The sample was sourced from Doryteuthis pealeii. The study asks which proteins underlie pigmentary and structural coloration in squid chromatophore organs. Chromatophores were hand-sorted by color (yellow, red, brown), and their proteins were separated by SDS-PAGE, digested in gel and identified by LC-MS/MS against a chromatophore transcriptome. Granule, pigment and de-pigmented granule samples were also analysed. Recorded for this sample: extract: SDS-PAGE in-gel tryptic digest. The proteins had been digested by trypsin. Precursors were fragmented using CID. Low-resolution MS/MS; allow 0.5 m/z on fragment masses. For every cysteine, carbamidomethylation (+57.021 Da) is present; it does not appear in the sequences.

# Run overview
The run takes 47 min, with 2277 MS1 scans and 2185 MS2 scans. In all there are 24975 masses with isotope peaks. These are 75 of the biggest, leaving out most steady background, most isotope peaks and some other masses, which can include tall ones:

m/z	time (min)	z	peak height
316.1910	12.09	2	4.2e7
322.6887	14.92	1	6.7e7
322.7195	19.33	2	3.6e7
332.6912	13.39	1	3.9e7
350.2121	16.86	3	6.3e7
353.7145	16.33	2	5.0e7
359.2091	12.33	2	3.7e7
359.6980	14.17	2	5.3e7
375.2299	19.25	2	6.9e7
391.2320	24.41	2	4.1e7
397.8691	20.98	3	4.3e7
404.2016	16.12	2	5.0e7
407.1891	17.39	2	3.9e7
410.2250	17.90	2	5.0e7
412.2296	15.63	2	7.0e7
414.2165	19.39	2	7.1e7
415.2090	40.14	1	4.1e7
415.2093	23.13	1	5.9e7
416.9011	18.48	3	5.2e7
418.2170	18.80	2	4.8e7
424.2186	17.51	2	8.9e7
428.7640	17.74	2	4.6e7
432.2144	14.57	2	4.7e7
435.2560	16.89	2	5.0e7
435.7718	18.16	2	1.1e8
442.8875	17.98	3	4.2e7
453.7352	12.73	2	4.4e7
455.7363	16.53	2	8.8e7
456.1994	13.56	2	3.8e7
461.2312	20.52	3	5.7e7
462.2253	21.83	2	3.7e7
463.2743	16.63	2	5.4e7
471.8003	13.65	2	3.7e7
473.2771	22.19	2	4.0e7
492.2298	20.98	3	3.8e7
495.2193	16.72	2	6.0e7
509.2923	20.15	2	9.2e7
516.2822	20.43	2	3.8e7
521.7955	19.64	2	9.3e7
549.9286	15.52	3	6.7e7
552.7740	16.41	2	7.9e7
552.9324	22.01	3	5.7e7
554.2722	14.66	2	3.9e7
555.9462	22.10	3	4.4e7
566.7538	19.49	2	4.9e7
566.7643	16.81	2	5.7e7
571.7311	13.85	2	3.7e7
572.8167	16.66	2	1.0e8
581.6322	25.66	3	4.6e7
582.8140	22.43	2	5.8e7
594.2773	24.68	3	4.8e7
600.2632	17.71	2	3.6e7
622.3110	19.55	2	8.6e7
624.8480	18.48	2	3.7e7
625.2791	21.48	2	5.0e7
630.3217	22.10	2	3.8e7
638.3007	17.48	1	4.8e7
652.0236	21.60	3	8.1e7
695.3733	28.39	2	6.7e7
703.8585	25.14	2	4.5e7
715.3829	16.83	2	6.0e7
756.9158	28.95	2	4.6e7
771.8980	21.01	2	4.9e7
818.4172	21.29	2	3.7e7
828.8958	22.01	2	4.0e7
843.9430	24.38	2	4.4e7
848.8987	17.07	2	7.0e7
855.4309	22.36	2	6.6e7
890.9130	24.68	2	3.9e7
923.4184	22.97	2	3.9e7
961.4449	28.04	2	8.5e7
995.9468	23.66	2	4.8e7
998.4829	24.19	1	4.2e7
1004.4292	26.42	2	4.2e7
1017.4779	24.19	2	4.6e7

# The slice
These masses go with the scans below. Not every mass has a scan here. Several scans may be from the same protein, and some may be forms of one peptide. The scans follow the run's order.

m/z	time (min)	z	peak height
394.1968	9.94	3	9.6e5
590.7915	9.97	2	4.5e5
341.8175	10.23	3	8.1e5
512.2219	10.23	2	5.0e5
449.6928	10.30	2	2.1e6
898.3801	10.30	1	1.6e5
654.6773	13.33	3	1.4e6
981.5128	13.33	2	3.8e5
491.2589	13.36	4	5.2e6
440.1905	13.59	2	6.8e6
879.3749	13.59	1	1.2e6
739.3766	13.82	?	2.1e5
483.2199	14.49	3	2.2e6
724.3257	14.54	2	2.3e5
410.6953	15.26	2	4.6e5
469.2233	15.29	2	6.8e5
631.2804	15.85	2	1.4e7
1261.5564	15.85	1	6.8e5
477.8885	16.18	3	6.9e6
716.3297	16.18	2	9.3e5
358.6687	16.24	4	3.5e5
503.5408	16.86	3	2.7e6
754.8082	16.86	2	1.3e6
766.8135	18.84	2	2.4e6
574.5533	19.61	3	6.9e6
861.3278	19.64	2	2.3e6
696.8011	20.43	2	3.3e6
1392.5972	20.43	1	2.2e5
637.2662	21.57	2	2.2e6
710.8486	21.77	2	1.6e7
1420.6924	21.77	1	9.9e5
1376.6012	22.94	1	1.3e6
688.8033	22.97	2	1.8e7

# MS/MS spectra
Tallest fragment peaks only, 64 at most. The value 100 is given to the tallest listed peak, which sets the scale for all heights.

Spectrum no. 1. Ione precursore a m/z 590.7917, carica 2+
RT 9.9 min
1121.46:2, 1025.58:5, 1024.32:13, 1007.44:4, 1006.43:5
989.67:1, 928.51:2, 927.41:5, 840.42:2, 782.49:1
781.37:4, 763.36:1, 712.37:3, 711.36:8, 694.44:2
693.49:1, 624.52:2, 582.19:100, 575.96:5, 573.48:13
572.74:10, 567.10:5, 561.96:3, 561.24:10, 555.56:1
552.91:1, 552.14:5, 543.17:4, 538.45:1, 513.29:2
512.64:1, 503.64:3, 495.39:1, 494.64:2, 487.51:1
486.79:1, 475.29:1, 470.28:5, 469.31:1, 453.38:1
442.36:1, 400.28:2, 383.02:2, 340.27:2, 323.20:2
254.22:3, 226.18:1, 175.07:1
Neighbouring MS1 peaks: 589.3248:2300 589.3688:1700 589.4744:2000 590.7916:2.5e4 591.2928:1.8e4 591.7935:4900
Ion assignments:
* 582.19 = precursor-H2O++
* 1024.32 = y9+
* 711.36 = y6+
* 927.41 = y8+
* 781.37 = b7+
* 712.37 = y6+ isotope
* 254.22 = b2+
* 928.51 = y8+ isotope
* 400.28 = y3+
* 782.49 = b7+ isotope
What it could be: {"RPSESHSPQR": "99%"}

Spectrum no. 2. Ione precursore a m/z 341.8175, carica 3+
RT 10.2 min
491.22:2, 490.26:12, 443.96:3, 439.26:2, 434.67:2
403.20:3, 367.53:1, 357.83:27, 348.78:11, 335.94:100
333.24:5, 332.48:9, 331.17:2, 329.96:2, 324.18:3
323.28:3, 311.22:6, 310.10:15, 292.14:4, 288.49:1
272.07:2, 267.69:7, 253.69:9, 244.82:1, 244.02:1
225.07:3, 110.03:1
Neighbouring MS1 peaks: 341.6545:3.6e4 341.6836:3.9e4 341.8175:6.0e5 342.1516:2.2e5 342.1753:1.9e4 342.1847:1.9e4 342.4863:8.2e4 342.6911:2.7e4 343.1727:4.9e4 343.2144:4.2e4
Ion assignments:
* 335.94 = precursor-H2O+++
* 357.83 = y6++
* 310.10 = b3+
* 490.26 = y4+
* 348.78 = y6-H2O++
* 267.69 = b5++
* 292.14 = b3-H2O+
* 403.20 = y3+
* 443.96 = y8++
* 491.22 = y4+ isotope
* 272.07 = y2+
What it could be: {"HGDSHSMPR": "98%"}

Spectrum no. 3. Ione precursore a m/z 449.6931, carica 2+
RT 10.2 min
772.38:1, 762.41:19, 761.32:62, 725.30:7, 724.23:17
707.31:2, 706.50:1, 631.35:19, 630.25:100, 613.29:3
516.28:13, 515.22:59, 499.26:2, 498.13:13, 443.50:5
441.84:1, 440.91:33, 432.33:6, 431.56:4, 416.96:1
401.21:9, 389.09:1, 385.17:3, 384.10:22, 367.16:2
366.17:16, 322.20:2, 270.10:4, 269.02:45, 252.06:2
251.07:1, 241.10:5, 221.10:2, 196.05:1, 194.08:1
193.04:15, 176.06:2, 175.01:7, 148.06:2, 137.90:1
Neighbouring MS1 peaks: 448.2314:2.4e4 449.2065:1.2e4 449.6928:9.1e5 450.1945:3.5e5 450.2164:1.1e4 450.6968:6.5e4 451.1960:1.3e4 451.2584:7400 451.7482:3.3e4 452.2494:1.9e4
Ion assignments:
* 630.25 = y5+
* 761.32 = y6+
* 515.22 = y4+
* 269.02 = b2+
* 440.91 = precursor-H2O++
* 384.10 = b3+
* 631.35 = y5+ isotope
* 762.41 = y6+ isotope
* 724.23 = b6+
* 366.17 = b3-H2O+
* 516.28 = y4+ isotope
* 498.13 = b4+
* 401.21 = y3+
* 175.01 = y1+
* 725.30 = b6+ isotope
* 241.10 = a2+
* 385.17 = b3+ isotope
* 613.29 = y5-NH3+
* 707.31 = b6-NH3+
* 367.16 = b3-H2O+ isotope
* 499.26 = b4+ isotope
What it could be: {"HMDNPER": "99%"}

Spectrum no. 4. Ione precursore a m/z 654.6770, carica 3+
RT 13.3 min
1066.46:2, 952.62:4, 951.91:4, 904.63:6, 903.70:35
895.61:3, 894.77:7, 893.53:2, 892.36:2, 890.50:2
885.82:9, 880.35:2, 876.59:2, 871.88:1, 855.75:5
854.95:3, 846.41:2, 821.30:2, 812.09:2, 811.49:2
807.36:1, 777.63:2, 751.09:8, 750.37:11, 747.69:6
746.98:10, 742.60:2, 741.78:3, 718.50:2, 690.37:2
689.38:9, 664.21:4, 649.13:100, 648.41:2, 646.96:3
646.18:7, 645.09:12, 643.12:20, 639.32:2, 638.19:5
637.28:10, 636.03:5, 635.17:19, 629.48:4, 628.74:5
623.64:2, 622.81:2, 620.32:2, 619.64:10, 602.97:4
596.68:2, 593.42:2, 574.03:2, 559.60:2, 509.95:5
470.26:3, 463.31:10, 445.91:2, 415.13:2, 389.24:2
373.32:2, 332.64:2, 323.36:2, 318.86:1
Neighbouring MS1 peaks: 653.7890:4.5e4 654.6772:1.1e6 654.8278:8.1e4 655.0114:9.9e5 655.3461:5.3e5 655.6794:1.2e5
Ion assignments:
* 903.70 = y17++
* 750.37 = b13++
* 463.31 = y5+
* 637.28 = b11++
* 746.98 = y14++
* 689.38 = y7+
* 885.82 = b17-H2O++ or b17-NH3++
* 509.95 = b9++
* 664.21 = b6+
* 470.26 = b4+
* 854.95 = y16++
* 690.37 = y7+ isotope
* 811.49 = y15++
What it could be: {"RPSEGHIIQVRPEGGSSR": "99%"}

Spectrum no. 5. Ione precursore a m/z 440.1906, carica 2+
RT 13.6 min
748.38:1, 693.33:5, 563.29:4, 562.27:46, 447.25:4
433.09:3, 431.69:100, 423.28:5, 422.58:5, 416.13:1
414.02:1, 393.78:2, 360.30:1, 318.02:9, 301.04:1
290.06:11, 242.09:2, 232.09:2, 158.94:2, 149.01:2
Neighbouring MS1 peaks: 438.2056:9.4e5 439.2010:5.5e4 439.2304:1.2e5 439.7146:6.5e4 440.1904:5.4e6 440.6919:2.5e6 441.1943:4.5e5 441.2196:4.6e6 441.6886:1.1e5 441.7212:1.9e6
Ion assignments:
* 562.27 = y5+
* 290.06 = a2+
* 318.02 = b2+
* 693.33 = y6+
* 447.25 = y4+
* 563.29 = y5+ isotope
* 433.09 = b3+
* 232.09 = y2+
* 360.30 = y3+
What it could be: {"WMDSQGR": "95%"}

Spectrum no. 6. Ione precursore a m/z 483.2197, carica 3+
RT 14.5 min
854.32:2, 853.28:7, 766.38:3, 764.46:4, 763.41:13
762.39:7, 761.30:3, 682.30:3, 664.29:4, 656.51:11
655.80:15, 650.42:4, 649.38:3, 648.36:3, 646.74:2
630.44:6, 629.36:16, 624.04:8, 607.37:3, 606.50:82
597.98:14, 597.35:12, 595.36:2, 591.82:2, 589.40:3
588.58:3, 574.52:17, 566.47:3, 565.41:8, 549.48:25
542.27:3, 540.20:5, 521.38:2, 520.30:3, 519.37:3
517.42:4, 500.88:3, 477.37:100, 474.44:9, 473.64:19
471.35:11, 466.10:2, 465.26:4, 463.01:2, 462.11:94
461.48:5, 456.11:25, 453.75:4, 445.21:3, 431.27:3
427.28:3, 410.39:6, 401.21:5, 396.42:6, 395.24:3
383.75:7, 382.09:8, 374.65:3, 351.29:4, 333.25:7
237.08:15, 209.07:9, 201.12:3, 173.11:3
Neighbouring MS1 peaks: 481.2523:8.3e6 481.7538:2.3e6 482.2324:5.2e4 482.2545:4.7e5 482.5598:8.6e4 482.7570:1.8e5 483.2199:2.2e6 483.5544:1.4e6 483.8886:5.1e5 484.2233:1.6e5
Ion assignments:
* 477.37 = precursor-H2O+++
* 606.50 = y10++
* 549.48 = y9++
* 629.36 = y5+
* 237.08 = b2+
* 655.80 = y11++
* 597.35 = y10-H2O++
* 209.07 = a2+
* 383.75 = y6++
* 853.28 = y7+
* 630.44 = y5+ isotope
* 766.38 = y6+
* 395.24 = y3+
* 542.27 = y4+
* 682.30 = b6+
* 427.28 = y7++
* 854.32 = y7+ isotope
* 595.36 = b5+
What it could be: {"HVNPFSHSM[Oxidation]YGR": "99%"}

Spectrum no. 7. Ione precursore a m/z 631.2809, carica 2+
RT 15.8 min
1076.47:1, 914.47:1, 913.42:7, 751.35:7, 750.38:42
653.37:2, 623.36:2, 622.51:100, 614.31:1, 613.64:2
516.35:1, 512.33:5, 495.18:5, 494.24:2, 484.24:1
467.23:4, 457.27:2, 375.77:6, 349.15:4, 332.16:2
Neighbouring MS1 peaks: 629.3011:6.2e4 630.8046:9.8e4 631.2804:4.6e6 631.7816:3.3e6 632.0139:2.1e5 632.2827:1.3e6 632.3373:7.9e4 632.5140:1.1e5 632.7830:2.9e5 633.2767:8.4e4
Ion assignments:
* 622.51 = precursor-H2O++
* 750.38 = y7+
* 913.42 = y8+
* 751.35 = y7+ isotope
* 375.77 = y7++
* 512.33 = b4+
* 495.18 = b4-NH3+
* 349.15 = b3+
* 457.27 = y8++
* 332.16 = b3-NH3+
* 494.24 = b4-H2O+
* 914.47 = y8+ isotope
What it could be: {"QGYYPGSNYGR": "90%"}

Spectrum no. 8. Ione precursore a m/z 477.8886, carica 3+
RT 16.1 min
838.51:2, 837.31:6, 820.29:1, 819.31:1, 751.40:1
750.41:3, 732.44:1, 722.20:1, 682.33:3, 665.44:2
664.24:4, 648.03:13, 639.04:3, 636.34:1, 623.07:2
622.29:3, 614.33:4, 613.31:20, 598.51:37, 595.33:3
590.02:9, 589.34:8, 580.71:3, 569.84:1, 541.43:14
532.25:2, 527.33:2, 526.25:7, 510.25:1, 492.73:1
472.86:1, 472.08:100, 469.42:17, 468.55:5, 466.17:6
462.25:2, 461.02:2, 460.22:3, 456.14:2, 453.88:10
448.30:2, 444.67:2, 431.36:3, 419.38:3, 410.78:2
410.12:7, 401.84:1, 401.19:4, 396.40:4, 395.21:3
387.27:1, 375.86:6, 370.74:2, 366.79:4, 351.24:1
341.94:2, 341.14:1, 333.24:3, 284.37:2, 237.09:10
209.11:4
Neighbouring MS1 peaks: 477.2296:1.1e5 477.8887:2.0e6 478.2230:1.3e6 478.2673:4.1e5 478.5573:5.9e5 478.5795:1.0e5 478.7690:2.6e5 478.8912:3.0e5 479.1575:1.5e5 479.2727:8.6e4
Compared with scan 6, this peptide measures about 15.99 Da lighter. Shared peaks include scan 6's b2+, b6+ and y3+. Moved by the same mass, divided by the ion's charge: scan 6's y4+ to 526.25, y5+ to 613.31, y6+ to 750.41, y6++ to 375.86, y7+ to 837.31.
Ion assignments:
* 472.08 = precursor-H2O+++
* 598.51 = y10++
* 613.31 = y5+
* 541.43 = y9++
* 648.03 = y11++
* 237.09 = b2+
* 453.88 = b8++
* 526.25 = y4+
* 375.86 = y6++
* 837.31 = y7+
* 209.11 = a2+
* 614.33 = y5+ isotope
* 395.21 = y3+
* 682.33 = b6+
* 750.41 = y6+
* 419.38 = y7++
* 838.51 = y7+ isotope
* 527.33 = y4+ isotope
* 751.40 = y6+ isotope
What it could be: {"HVNPFSHSMYGR": "99%"}

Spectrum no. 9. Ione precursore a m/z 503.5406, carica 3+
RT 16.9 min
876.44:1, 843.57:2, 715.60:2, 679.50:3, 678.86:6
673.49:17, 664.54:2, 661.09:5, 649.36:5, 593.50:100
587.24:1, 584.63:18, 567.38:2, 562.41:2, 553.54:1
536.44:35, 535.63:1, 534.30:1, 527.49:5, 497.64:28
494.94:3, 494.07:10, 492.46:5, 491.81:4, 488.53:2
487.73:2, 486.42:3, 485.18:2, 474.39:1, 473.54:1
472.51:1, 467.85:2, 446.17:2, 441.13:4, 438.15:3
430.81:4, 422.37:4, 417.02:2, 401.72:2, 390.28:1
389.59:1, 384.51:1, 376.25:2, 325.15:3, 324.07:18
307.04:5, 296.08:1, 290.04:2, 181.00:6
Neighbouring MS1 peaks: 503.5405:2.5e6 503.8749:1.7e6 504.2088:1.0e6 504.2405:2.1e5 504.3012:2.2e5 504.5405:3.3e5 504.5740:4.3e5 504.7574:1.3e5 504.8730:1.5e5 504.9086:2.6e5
Ion assignments:
* 593.50 = y10++
* 536.44 = y9++
* 497.64 = precursor-H2O+++
* 584.63 = y10-H2O++ or y10-NH3++
* 324.07 = b2+
* 673.49 = y11++
* 649.36 = y5+
* 430.81 = b7++
* 438.15 = b3+
* 487.73 = y8++
* 376.25 = y3+
What it could be: {"YCNPMGHSWSNR": "95%"}

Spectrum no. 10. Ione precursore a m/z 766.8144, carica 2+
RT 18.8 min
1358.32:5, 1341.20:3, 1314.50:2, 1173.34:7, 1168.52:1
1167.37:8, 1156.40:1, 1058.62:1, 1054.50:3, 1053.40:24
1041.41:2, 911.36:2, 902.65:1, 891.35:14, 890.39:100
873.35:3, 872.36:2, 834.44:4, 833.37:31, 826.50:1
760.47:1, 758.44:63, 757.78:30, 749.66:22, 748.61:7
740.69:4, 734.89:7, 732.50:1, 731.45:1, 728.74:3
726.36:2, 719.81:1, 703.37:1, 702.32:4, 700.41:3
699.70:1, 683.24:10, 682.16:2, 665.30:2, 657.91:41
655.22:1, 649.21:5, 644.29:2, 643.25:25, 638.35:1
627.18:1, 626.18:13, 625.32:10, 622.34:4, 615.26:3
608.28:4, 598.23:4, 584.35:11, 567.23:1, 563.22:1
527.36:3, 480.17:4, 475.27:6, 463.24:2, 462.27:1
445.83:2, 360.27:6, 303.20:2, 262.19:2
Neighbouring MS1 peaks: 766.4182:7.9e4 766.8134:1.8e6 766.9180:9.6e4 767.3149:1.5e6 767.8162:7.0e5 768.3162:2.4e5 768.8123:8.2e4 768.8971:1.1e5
Ion assignments:
* 890.39 = y8+
* 657.91 = y11++
* 833.37 = y7+
* 757.78 = precursor-H2O++
* 643.25 = b5+
* 1053.40 = y9+
* 891.35 = y8+ isotope
* 626.18 = b5-NH3+
* 584.35 = y10++
* 625.32 = b5-H2O+
* 683.24 = b6-NH3+
* 1167.37 = y10+
* 1173.34 = b10+
* 360.27 = y3+
* 475.27 = y4+
* 480.17 = b4+
* 622.34 = y5+
* 834.44 = y7+ isotope
* 700.41 = b6+
* 527.36 = y9++
* 1054.50 = y9+ isotope
* 615.26 = a5+
* 873.35 = y8-NH3+
* 1041.41 = b9-NH3+
* 682.16 = b6-H2O+
* 644.29 = b5+ isotope
* 911.36 = b8+
* 303.20 = y2+
* 1168.52 = y10+ isotope
* 627.18 = b5-NH3+ isotope
What it could be: {"SMFNYGPNM[Oxidation]DGQR": "98%"}

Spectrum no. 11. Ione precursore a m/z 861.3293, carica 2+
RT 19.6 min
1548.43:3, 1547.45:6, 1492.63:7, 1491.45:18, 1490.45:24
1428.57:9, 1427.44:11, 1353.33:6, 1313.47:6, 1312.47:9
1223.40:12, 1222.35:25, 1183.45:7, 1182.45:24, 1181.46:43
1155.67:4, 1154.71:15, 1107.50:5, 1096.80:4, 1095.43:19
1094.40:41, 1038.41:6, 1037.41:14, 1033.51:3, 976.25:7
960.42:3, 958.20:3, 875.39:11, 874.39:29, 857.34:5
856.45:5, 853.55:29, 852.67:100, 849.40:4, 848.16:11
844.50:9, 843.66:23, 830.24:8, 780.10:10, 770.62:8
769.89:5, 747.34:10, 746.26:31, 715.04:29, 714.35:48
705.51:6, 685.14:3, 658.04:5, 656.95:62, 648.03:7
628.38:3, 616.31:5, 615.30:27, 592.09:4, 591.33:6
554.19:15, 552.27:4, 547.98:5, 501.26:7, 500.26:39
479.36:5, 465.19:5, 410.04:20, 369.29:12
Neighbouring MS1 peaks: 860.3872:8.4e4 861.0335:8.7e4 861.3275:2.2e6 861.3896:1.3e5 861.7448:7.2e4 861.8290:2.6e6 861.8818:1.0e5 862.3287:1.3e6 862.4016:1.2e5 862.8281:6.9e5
Ion assignments:
* 852.67 = precursor-H2O++
* 656.95 = y11++
* 714.35 = y12++
* 1181.46 = y10+
* 1094.40 = y9+
* 500.26 = y4+
* 746.26 = y6+
* 874.39 = y7+
* 615.30 = y5+
* 1222.35 = b10+
* 1182.45 = y10+ isotope
* 1490.45 = b12+
* 410.04 = b3+
* 1095.43 = y9+ isotope
* 1491.45 = b12+ isotope
* 1037.41 = y8+
* 1223.40 = b10+ isotope
* 369.29 = y3+
* 1427.44 = y12+
* 848.16 = b7+
* 875.39 = y7+ isotope
* 747.34 = y6+ isotope
* 780.10 = y13++
* 1312.47 = y11+
* 1428.57 = y12+ isotope
* 830.24 = b7-H2O+
* 976.25 = b8+
* 501.26 = y4+ isotope
* 1353.33 = b11+
* 1547.45 = b13+
* 591.33 = y10++
* 1038.41 = y8+ isotope
* 1313.47 = y11+ isotope
* 616.31 = y5+ isotope
* 857.34 = y7-NH3+
* 1107.50 = b9+
* 547.98 = y9++
* 856.45 = y7-H2O+
* 685.14 = b6+
* 628.38 = b5+
* 958.20 = b8-H2O+
* 1548.43 = b13+ isotope
What it could be: {"YMDMSGYQMDMHGR": "99%"}

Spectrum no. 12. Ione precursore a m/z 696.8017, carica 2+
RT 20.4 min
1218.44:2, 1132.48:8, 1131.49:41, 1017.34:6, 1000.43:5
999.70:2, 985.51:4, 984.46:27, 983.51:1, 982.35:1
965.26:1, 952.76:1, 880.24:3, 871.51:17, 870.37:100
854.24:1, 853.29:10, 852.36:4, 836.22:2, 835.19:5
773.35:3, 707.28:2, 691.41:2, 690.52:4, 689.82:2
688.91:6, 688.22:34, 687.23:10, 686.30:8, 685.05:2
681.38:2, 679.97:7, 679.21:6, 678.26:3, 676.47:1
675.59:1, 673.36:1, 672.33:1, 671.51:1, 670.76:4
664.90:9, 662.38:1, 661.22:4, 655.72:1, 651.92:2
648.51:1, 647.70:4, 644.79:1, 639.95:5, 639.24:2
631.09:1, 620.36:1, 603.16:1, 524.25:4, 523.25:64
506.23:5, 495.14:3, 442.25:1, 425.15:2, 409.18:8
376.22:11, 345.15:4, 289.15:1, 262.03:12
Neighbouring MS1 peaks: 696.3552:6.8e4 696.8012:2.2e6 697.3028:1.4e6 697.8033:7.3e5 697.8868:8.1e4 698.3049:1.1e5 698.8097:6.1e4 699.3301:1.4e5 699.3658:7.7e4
Ion assignments:
* 870.37 = y7+
* 523.25 = y4+
* 1131.49 = y9+
* 688.22 = precursor-H2O++
* 984.46 = y8+
* 871.51 = y7+ isotope
* 262.03 = b2+
* 376.22 = y3+
* 853.29 = b7-NH3+
* 409.18 = b3+
* 686.30 = y5+
* 1132.48 = y9+ isotope
* 1017.34 = b8+
* 679.21 = a6+
* 639.95 = y10++
* 1000.43 = b8-NH3+
* 524.25 = y4+ isotope
* 985.51 = y8+ isotope
* 773.35 = y6+
* 495.14 = a4+
* 707.28 = b6+
* 1218.44 = b10+
* 289.15 = y2+
* 854.24 = b7-NH3+ isotope
What it could be: {"NM[Oxidation]FNPSYFSNR": "99%"}

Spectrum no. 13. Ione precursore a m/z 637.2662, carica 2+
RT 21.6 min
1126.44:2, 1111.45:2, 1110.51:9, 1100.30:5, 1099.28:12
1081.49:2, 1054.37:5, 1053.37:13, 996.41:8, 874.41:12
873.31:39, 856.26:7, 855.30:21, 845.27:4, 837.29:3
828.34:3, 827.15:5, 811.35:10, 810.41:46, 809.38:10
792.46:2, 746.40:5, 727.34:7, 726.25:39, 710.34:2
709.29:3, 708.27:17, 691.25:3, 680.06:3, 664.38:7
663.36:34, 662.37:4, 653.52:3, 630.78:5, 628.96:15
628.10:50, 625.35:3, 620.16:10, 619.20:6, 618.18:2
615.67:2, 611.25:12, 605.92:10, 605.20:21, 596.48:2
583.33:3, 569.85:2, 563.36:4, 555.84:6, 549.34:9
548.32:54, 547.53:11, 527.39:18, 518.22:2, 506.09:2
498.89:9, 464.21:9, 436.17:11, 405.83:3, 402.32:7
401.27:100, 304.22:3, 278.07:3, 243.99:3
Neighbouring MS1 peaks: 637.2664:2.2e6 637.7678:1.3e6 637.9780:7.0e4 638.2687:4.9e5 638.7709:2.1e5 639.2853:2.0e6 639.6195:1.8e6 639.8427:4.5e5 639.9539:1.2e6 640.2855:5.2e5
Ion assignments:
* 401.27 = y3+
* 548.32 = y4+
* 628.10 = precursor-H2O++
* 810.41 = y6+
* 873.31 = b7+
* 726.25 = b6+
* 663.36 = y5+
* 855.30 = b7-H2O+
* 527.39 = y8++
* 708.27 = b6-H2O+
* 1053.37 = y8+
* 611.25 = b5+
* 874.41 = b7+ isotope
* 436.17 = a4+
* 811.35 = y6+ isotope
* 498.89 = y7++
* 549.34 = y4+ isotope
* 1110.51 = y9+
* 464.21 = b4+
* 996.41 = y7+
* 727.34 = b6+ isotope
* 402.32 = y3+ isotope
* 664.38 = y5+ isotope
* 856.26 = b7-H2O+ isotope
* 555.84 = y9++
* 1054.37 = y8+ isotope
* 709.29 = b6-H2O+ isotope
* 405.83 = y6++
* 278.07 = b3+
* 304.22 = y2+
* 1081.49 = b9-H2O+
* 1111.45 = y9+ isotope
What it could be: {"YGGWM[Oxidation]DFPER": "99%"}

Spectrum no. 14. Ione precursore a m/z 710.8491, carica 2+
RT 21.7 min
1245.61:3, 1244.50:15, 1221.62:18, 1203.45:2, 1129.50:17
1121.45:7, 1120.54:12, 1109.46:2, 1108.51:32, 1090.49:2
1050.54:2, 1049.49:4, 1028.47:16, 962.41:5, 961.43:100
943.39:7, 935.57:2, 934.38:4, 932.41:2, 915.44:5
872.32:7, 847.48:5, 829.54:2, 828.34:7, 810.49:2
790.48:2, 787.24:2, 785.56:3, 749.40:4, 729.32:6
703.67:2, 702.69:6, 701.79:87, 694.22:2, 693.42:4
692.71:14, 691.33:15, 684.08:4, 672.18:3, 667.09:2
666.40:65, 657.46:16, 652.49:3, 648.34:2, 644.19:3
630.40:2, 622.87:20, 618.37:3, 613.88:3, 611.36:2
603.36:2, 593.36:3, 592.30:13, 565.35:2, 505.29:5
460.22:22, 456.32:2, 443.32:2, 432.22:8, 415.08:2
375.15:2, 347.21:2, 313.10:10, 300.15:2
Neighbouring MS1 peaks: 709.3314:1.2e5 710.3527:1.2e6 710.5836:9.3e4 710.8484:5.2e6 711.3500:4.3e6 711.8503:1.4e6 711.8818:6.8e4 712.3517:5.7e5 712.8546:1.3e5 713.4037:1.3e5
Ion assignments:
* 961.43 = y9+
* 701.79 = precursor-H2O++
* 666.40 = b12++ or y12-H2O++
* 1108.51 = y10+
* 460.22 = b4+
* 622.87 = b11++
* 1221.62 = y11+
* 1129.50 = b10+
* 657.46 = b12-H2O++
* 1028.47 = b9+
* 1244.50 = b11+
* 313.10 = b3+
* 432.22 = a4+
* 943.39 = y9-H2O+
* 915.44 = b8+
* 962.41 = y9+ isotope
* 749.40 = y7+
* 1245.61 = b11+ isotope
* 672.18 = b6+
* 611.36 = y11++
* 1109.46 = y10+ isotope
* 1090.49 = y10-H2O+
* 443.32 = b4-NH3+
What it could be: {"AQLFPDDKLTDSA": "99%"}

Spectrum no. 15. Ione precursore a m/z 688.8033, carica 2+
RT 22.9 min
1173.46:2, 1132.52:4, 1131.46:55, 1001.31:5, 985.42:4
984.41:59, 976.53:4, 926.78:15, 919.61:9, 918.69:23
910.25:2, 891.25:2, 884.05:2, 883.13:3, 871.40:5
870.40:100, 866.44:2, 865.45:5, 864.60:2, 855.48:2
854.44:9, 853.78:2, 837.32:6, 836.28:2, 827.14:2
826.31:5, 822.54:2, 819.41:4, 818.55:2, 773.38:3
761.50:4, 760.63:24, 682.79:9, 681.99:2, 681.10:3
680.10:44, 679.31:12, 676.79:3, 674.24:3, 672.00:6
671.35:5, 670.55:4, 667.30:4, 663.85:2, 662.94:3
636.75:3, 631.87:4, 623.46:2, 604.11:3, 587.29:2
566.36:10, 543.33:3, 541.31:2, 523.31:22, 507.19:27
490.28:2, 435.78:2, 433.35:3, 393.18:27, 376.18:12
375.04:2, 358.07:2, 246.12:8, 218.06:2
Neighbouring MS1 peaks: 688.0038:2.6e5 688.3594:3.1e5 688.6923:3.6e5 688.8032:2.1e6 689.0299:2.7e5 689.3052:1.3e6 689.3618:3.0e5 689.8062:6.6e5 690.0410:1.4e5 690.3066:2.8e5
Against scan 12, this peptide measures about 16.00 Da lighter. Shared peaks include scan 12's y3+, y4+, y6+, y7+, y8+ and y9+. Moved by the same mass, divided by the ion's charge: that scan's b2+ to 246.12, b3+ to 393.18, b8+ to 1001.31, y10++ to 631.87.
Ion assignments:
* 870.40 = y7+
* 984.41 = y8+
* 1131.46 = y9+
* 680.10 = precursor-H2O++
* 393.18 = b3+
* 507.19 = b4+
* 523.31 = y4+
* 376.18 = y3+
* 566.36 = y9++
* 854.44 = b7+
* 246.12 = b2+
* 837.32 = b7-NH3+
* 826.31 = a7+
* 1001.31 = b8+
* 871.40 = y7+ isotope
* 985.42 = y8+ isotope
* 631.87 = y10++
* 1132.52 = y9+ isotope
* 773.38 = y6+
* 604.11 = b5+
* 674.24 = b6-NH3+
* 218.06 = a2+
* 358.07 = y3-H2O+
* 855.48 = b7+ isotope
What it could be: {"NMFNPSYFSNR": "99%"}

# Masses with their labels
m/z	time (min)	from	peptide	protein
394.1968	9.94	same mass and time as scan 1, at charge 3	RPSESHSPQR	Reflectin-like protein B1 (D3UA45)
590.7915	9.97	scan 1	RPSESHSPQR	Reflectin-like protein B1 (D3UA45)
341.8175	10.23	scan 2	HGDSHSMPR	Reflectin-like protein B1 (D3UA45)
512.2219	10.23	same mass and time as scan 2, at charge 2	HGDSHSMPR	Reflectin-like protein B1 (D3UA45)
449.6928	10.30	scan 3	HMDNPER	Reflectin-like protein A2 (D3UA44)
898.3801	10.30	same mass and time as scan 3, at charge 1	HMDNPER	Reflectin-like protein A2 (D3UA44)
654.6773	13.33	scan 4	RPSEGHIIQVRPEGGSSR	Reflectin-like protein B1 (D3UA45)
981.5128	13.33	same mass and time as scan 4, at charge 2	RPSEGHIIQVRPEGGSSR	Reflectin-like protein B1 (D3UA45)
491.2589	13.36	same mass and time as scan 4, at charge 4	RPSEGHIIQVRPEGGSSR	Reflectin-like protein B1 (D3UA45)
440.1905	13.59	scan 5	WMDSQGR	Reflectin-like protein A2 (D3UA44)
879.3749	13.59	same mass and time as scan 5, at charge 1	WMDSQGR	Reflectin-like protein A2 (D3UA44)
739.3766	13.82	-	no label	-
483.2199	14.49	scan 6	HVNPFSHSM[Oxidation]YGR	Reflectin-like protein A2 (D3UA44)
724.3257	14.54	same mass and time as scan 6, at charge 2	HVNPFSHSM[Oxidation]YGR	Reflectin-like protein A2 (D3UA44)
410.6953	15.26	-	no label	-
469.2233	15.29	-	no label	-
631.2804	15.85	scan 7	QGYYPGSNYGR	Reflectin-like protein A2 (D3UA44)
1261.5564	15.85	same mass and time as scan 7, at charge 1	QGYYPGSNYGR	Reflectin-like protein A2 (D3UA44)
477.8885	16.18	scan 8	HVNPFSHSMYGR	Reflectin-like protein A2 (D3UA44)
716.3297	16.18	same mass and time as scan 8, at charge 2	HVNPFSHSMYGR	Reflectin-like protein A2 (D3UA44)
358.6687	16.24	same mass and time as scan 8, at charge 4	HVNPFSHSMYGR	Reflectin-like protein A2 (D3UA44)
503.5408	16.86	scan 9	YCNPMGHSWSNR	Reflectin-like protein A2 (D3UA44)
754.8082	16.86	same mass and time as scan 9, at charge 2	YCNPMGHSWSNR	Reflectin-like protein A2 (D3UA44)
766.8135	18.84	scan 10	SMFNYGPNM[Oxidation]DGQR	Reflectin-like protein A2 (D3UA44)
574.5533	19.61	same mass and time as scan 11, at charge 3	YMDMSGYQMDMHGR	Reflectin-like protein A2 (D3UA44)
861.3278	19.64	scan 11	YMDMSGYQMDMHGR	Reflectin-like protein A2 (D3UA44)
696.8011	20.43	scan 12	NM[Oxidation]FNPSYFSNR	Reflectin-like protein A2 (D3UA44)
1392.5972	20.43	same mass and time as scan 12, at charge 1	NM[Oxidation]FNPSYFSNR	Reflectin-like protein A2 (D3UA44)
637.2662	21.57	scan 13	YGGWM[Oxidation]DFPER	Reflectin-like protein A2 (D3UA44)
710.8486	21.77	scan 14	AQLFPDDKLTDSA	Reflectin-like protein B1 (D3UA45)
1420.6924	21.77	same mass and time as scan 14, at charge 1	AQLFPDDKLTDSA	Reflectin-like protein B1 (D3UA45)
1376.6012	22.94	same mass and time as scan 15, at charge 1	NMFNPSYFSNR	Reflectin-like protein A2 (D3UA44)
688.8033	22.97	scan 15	NMFNPSYFSNR	Reflectin-like protein A2 (D3UA44)

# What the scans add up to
- Scans 1, 2, 4 and 14: 4 peptides of Reflectin-like protein B1 (D3UA45, Doryteuthis pealeii). These scans cover residues 207-243 and 248-260 of its 260 residues.
- Scans 3, 5, 6, 7, 8, 9, 10, 11, 12, 13 and 15: 9 peptides of Reflectin-like protein A2 (D3UA44, Doryteuthis pealeii). These scans cover residues 68-134 and 163-192 of its 230 residues.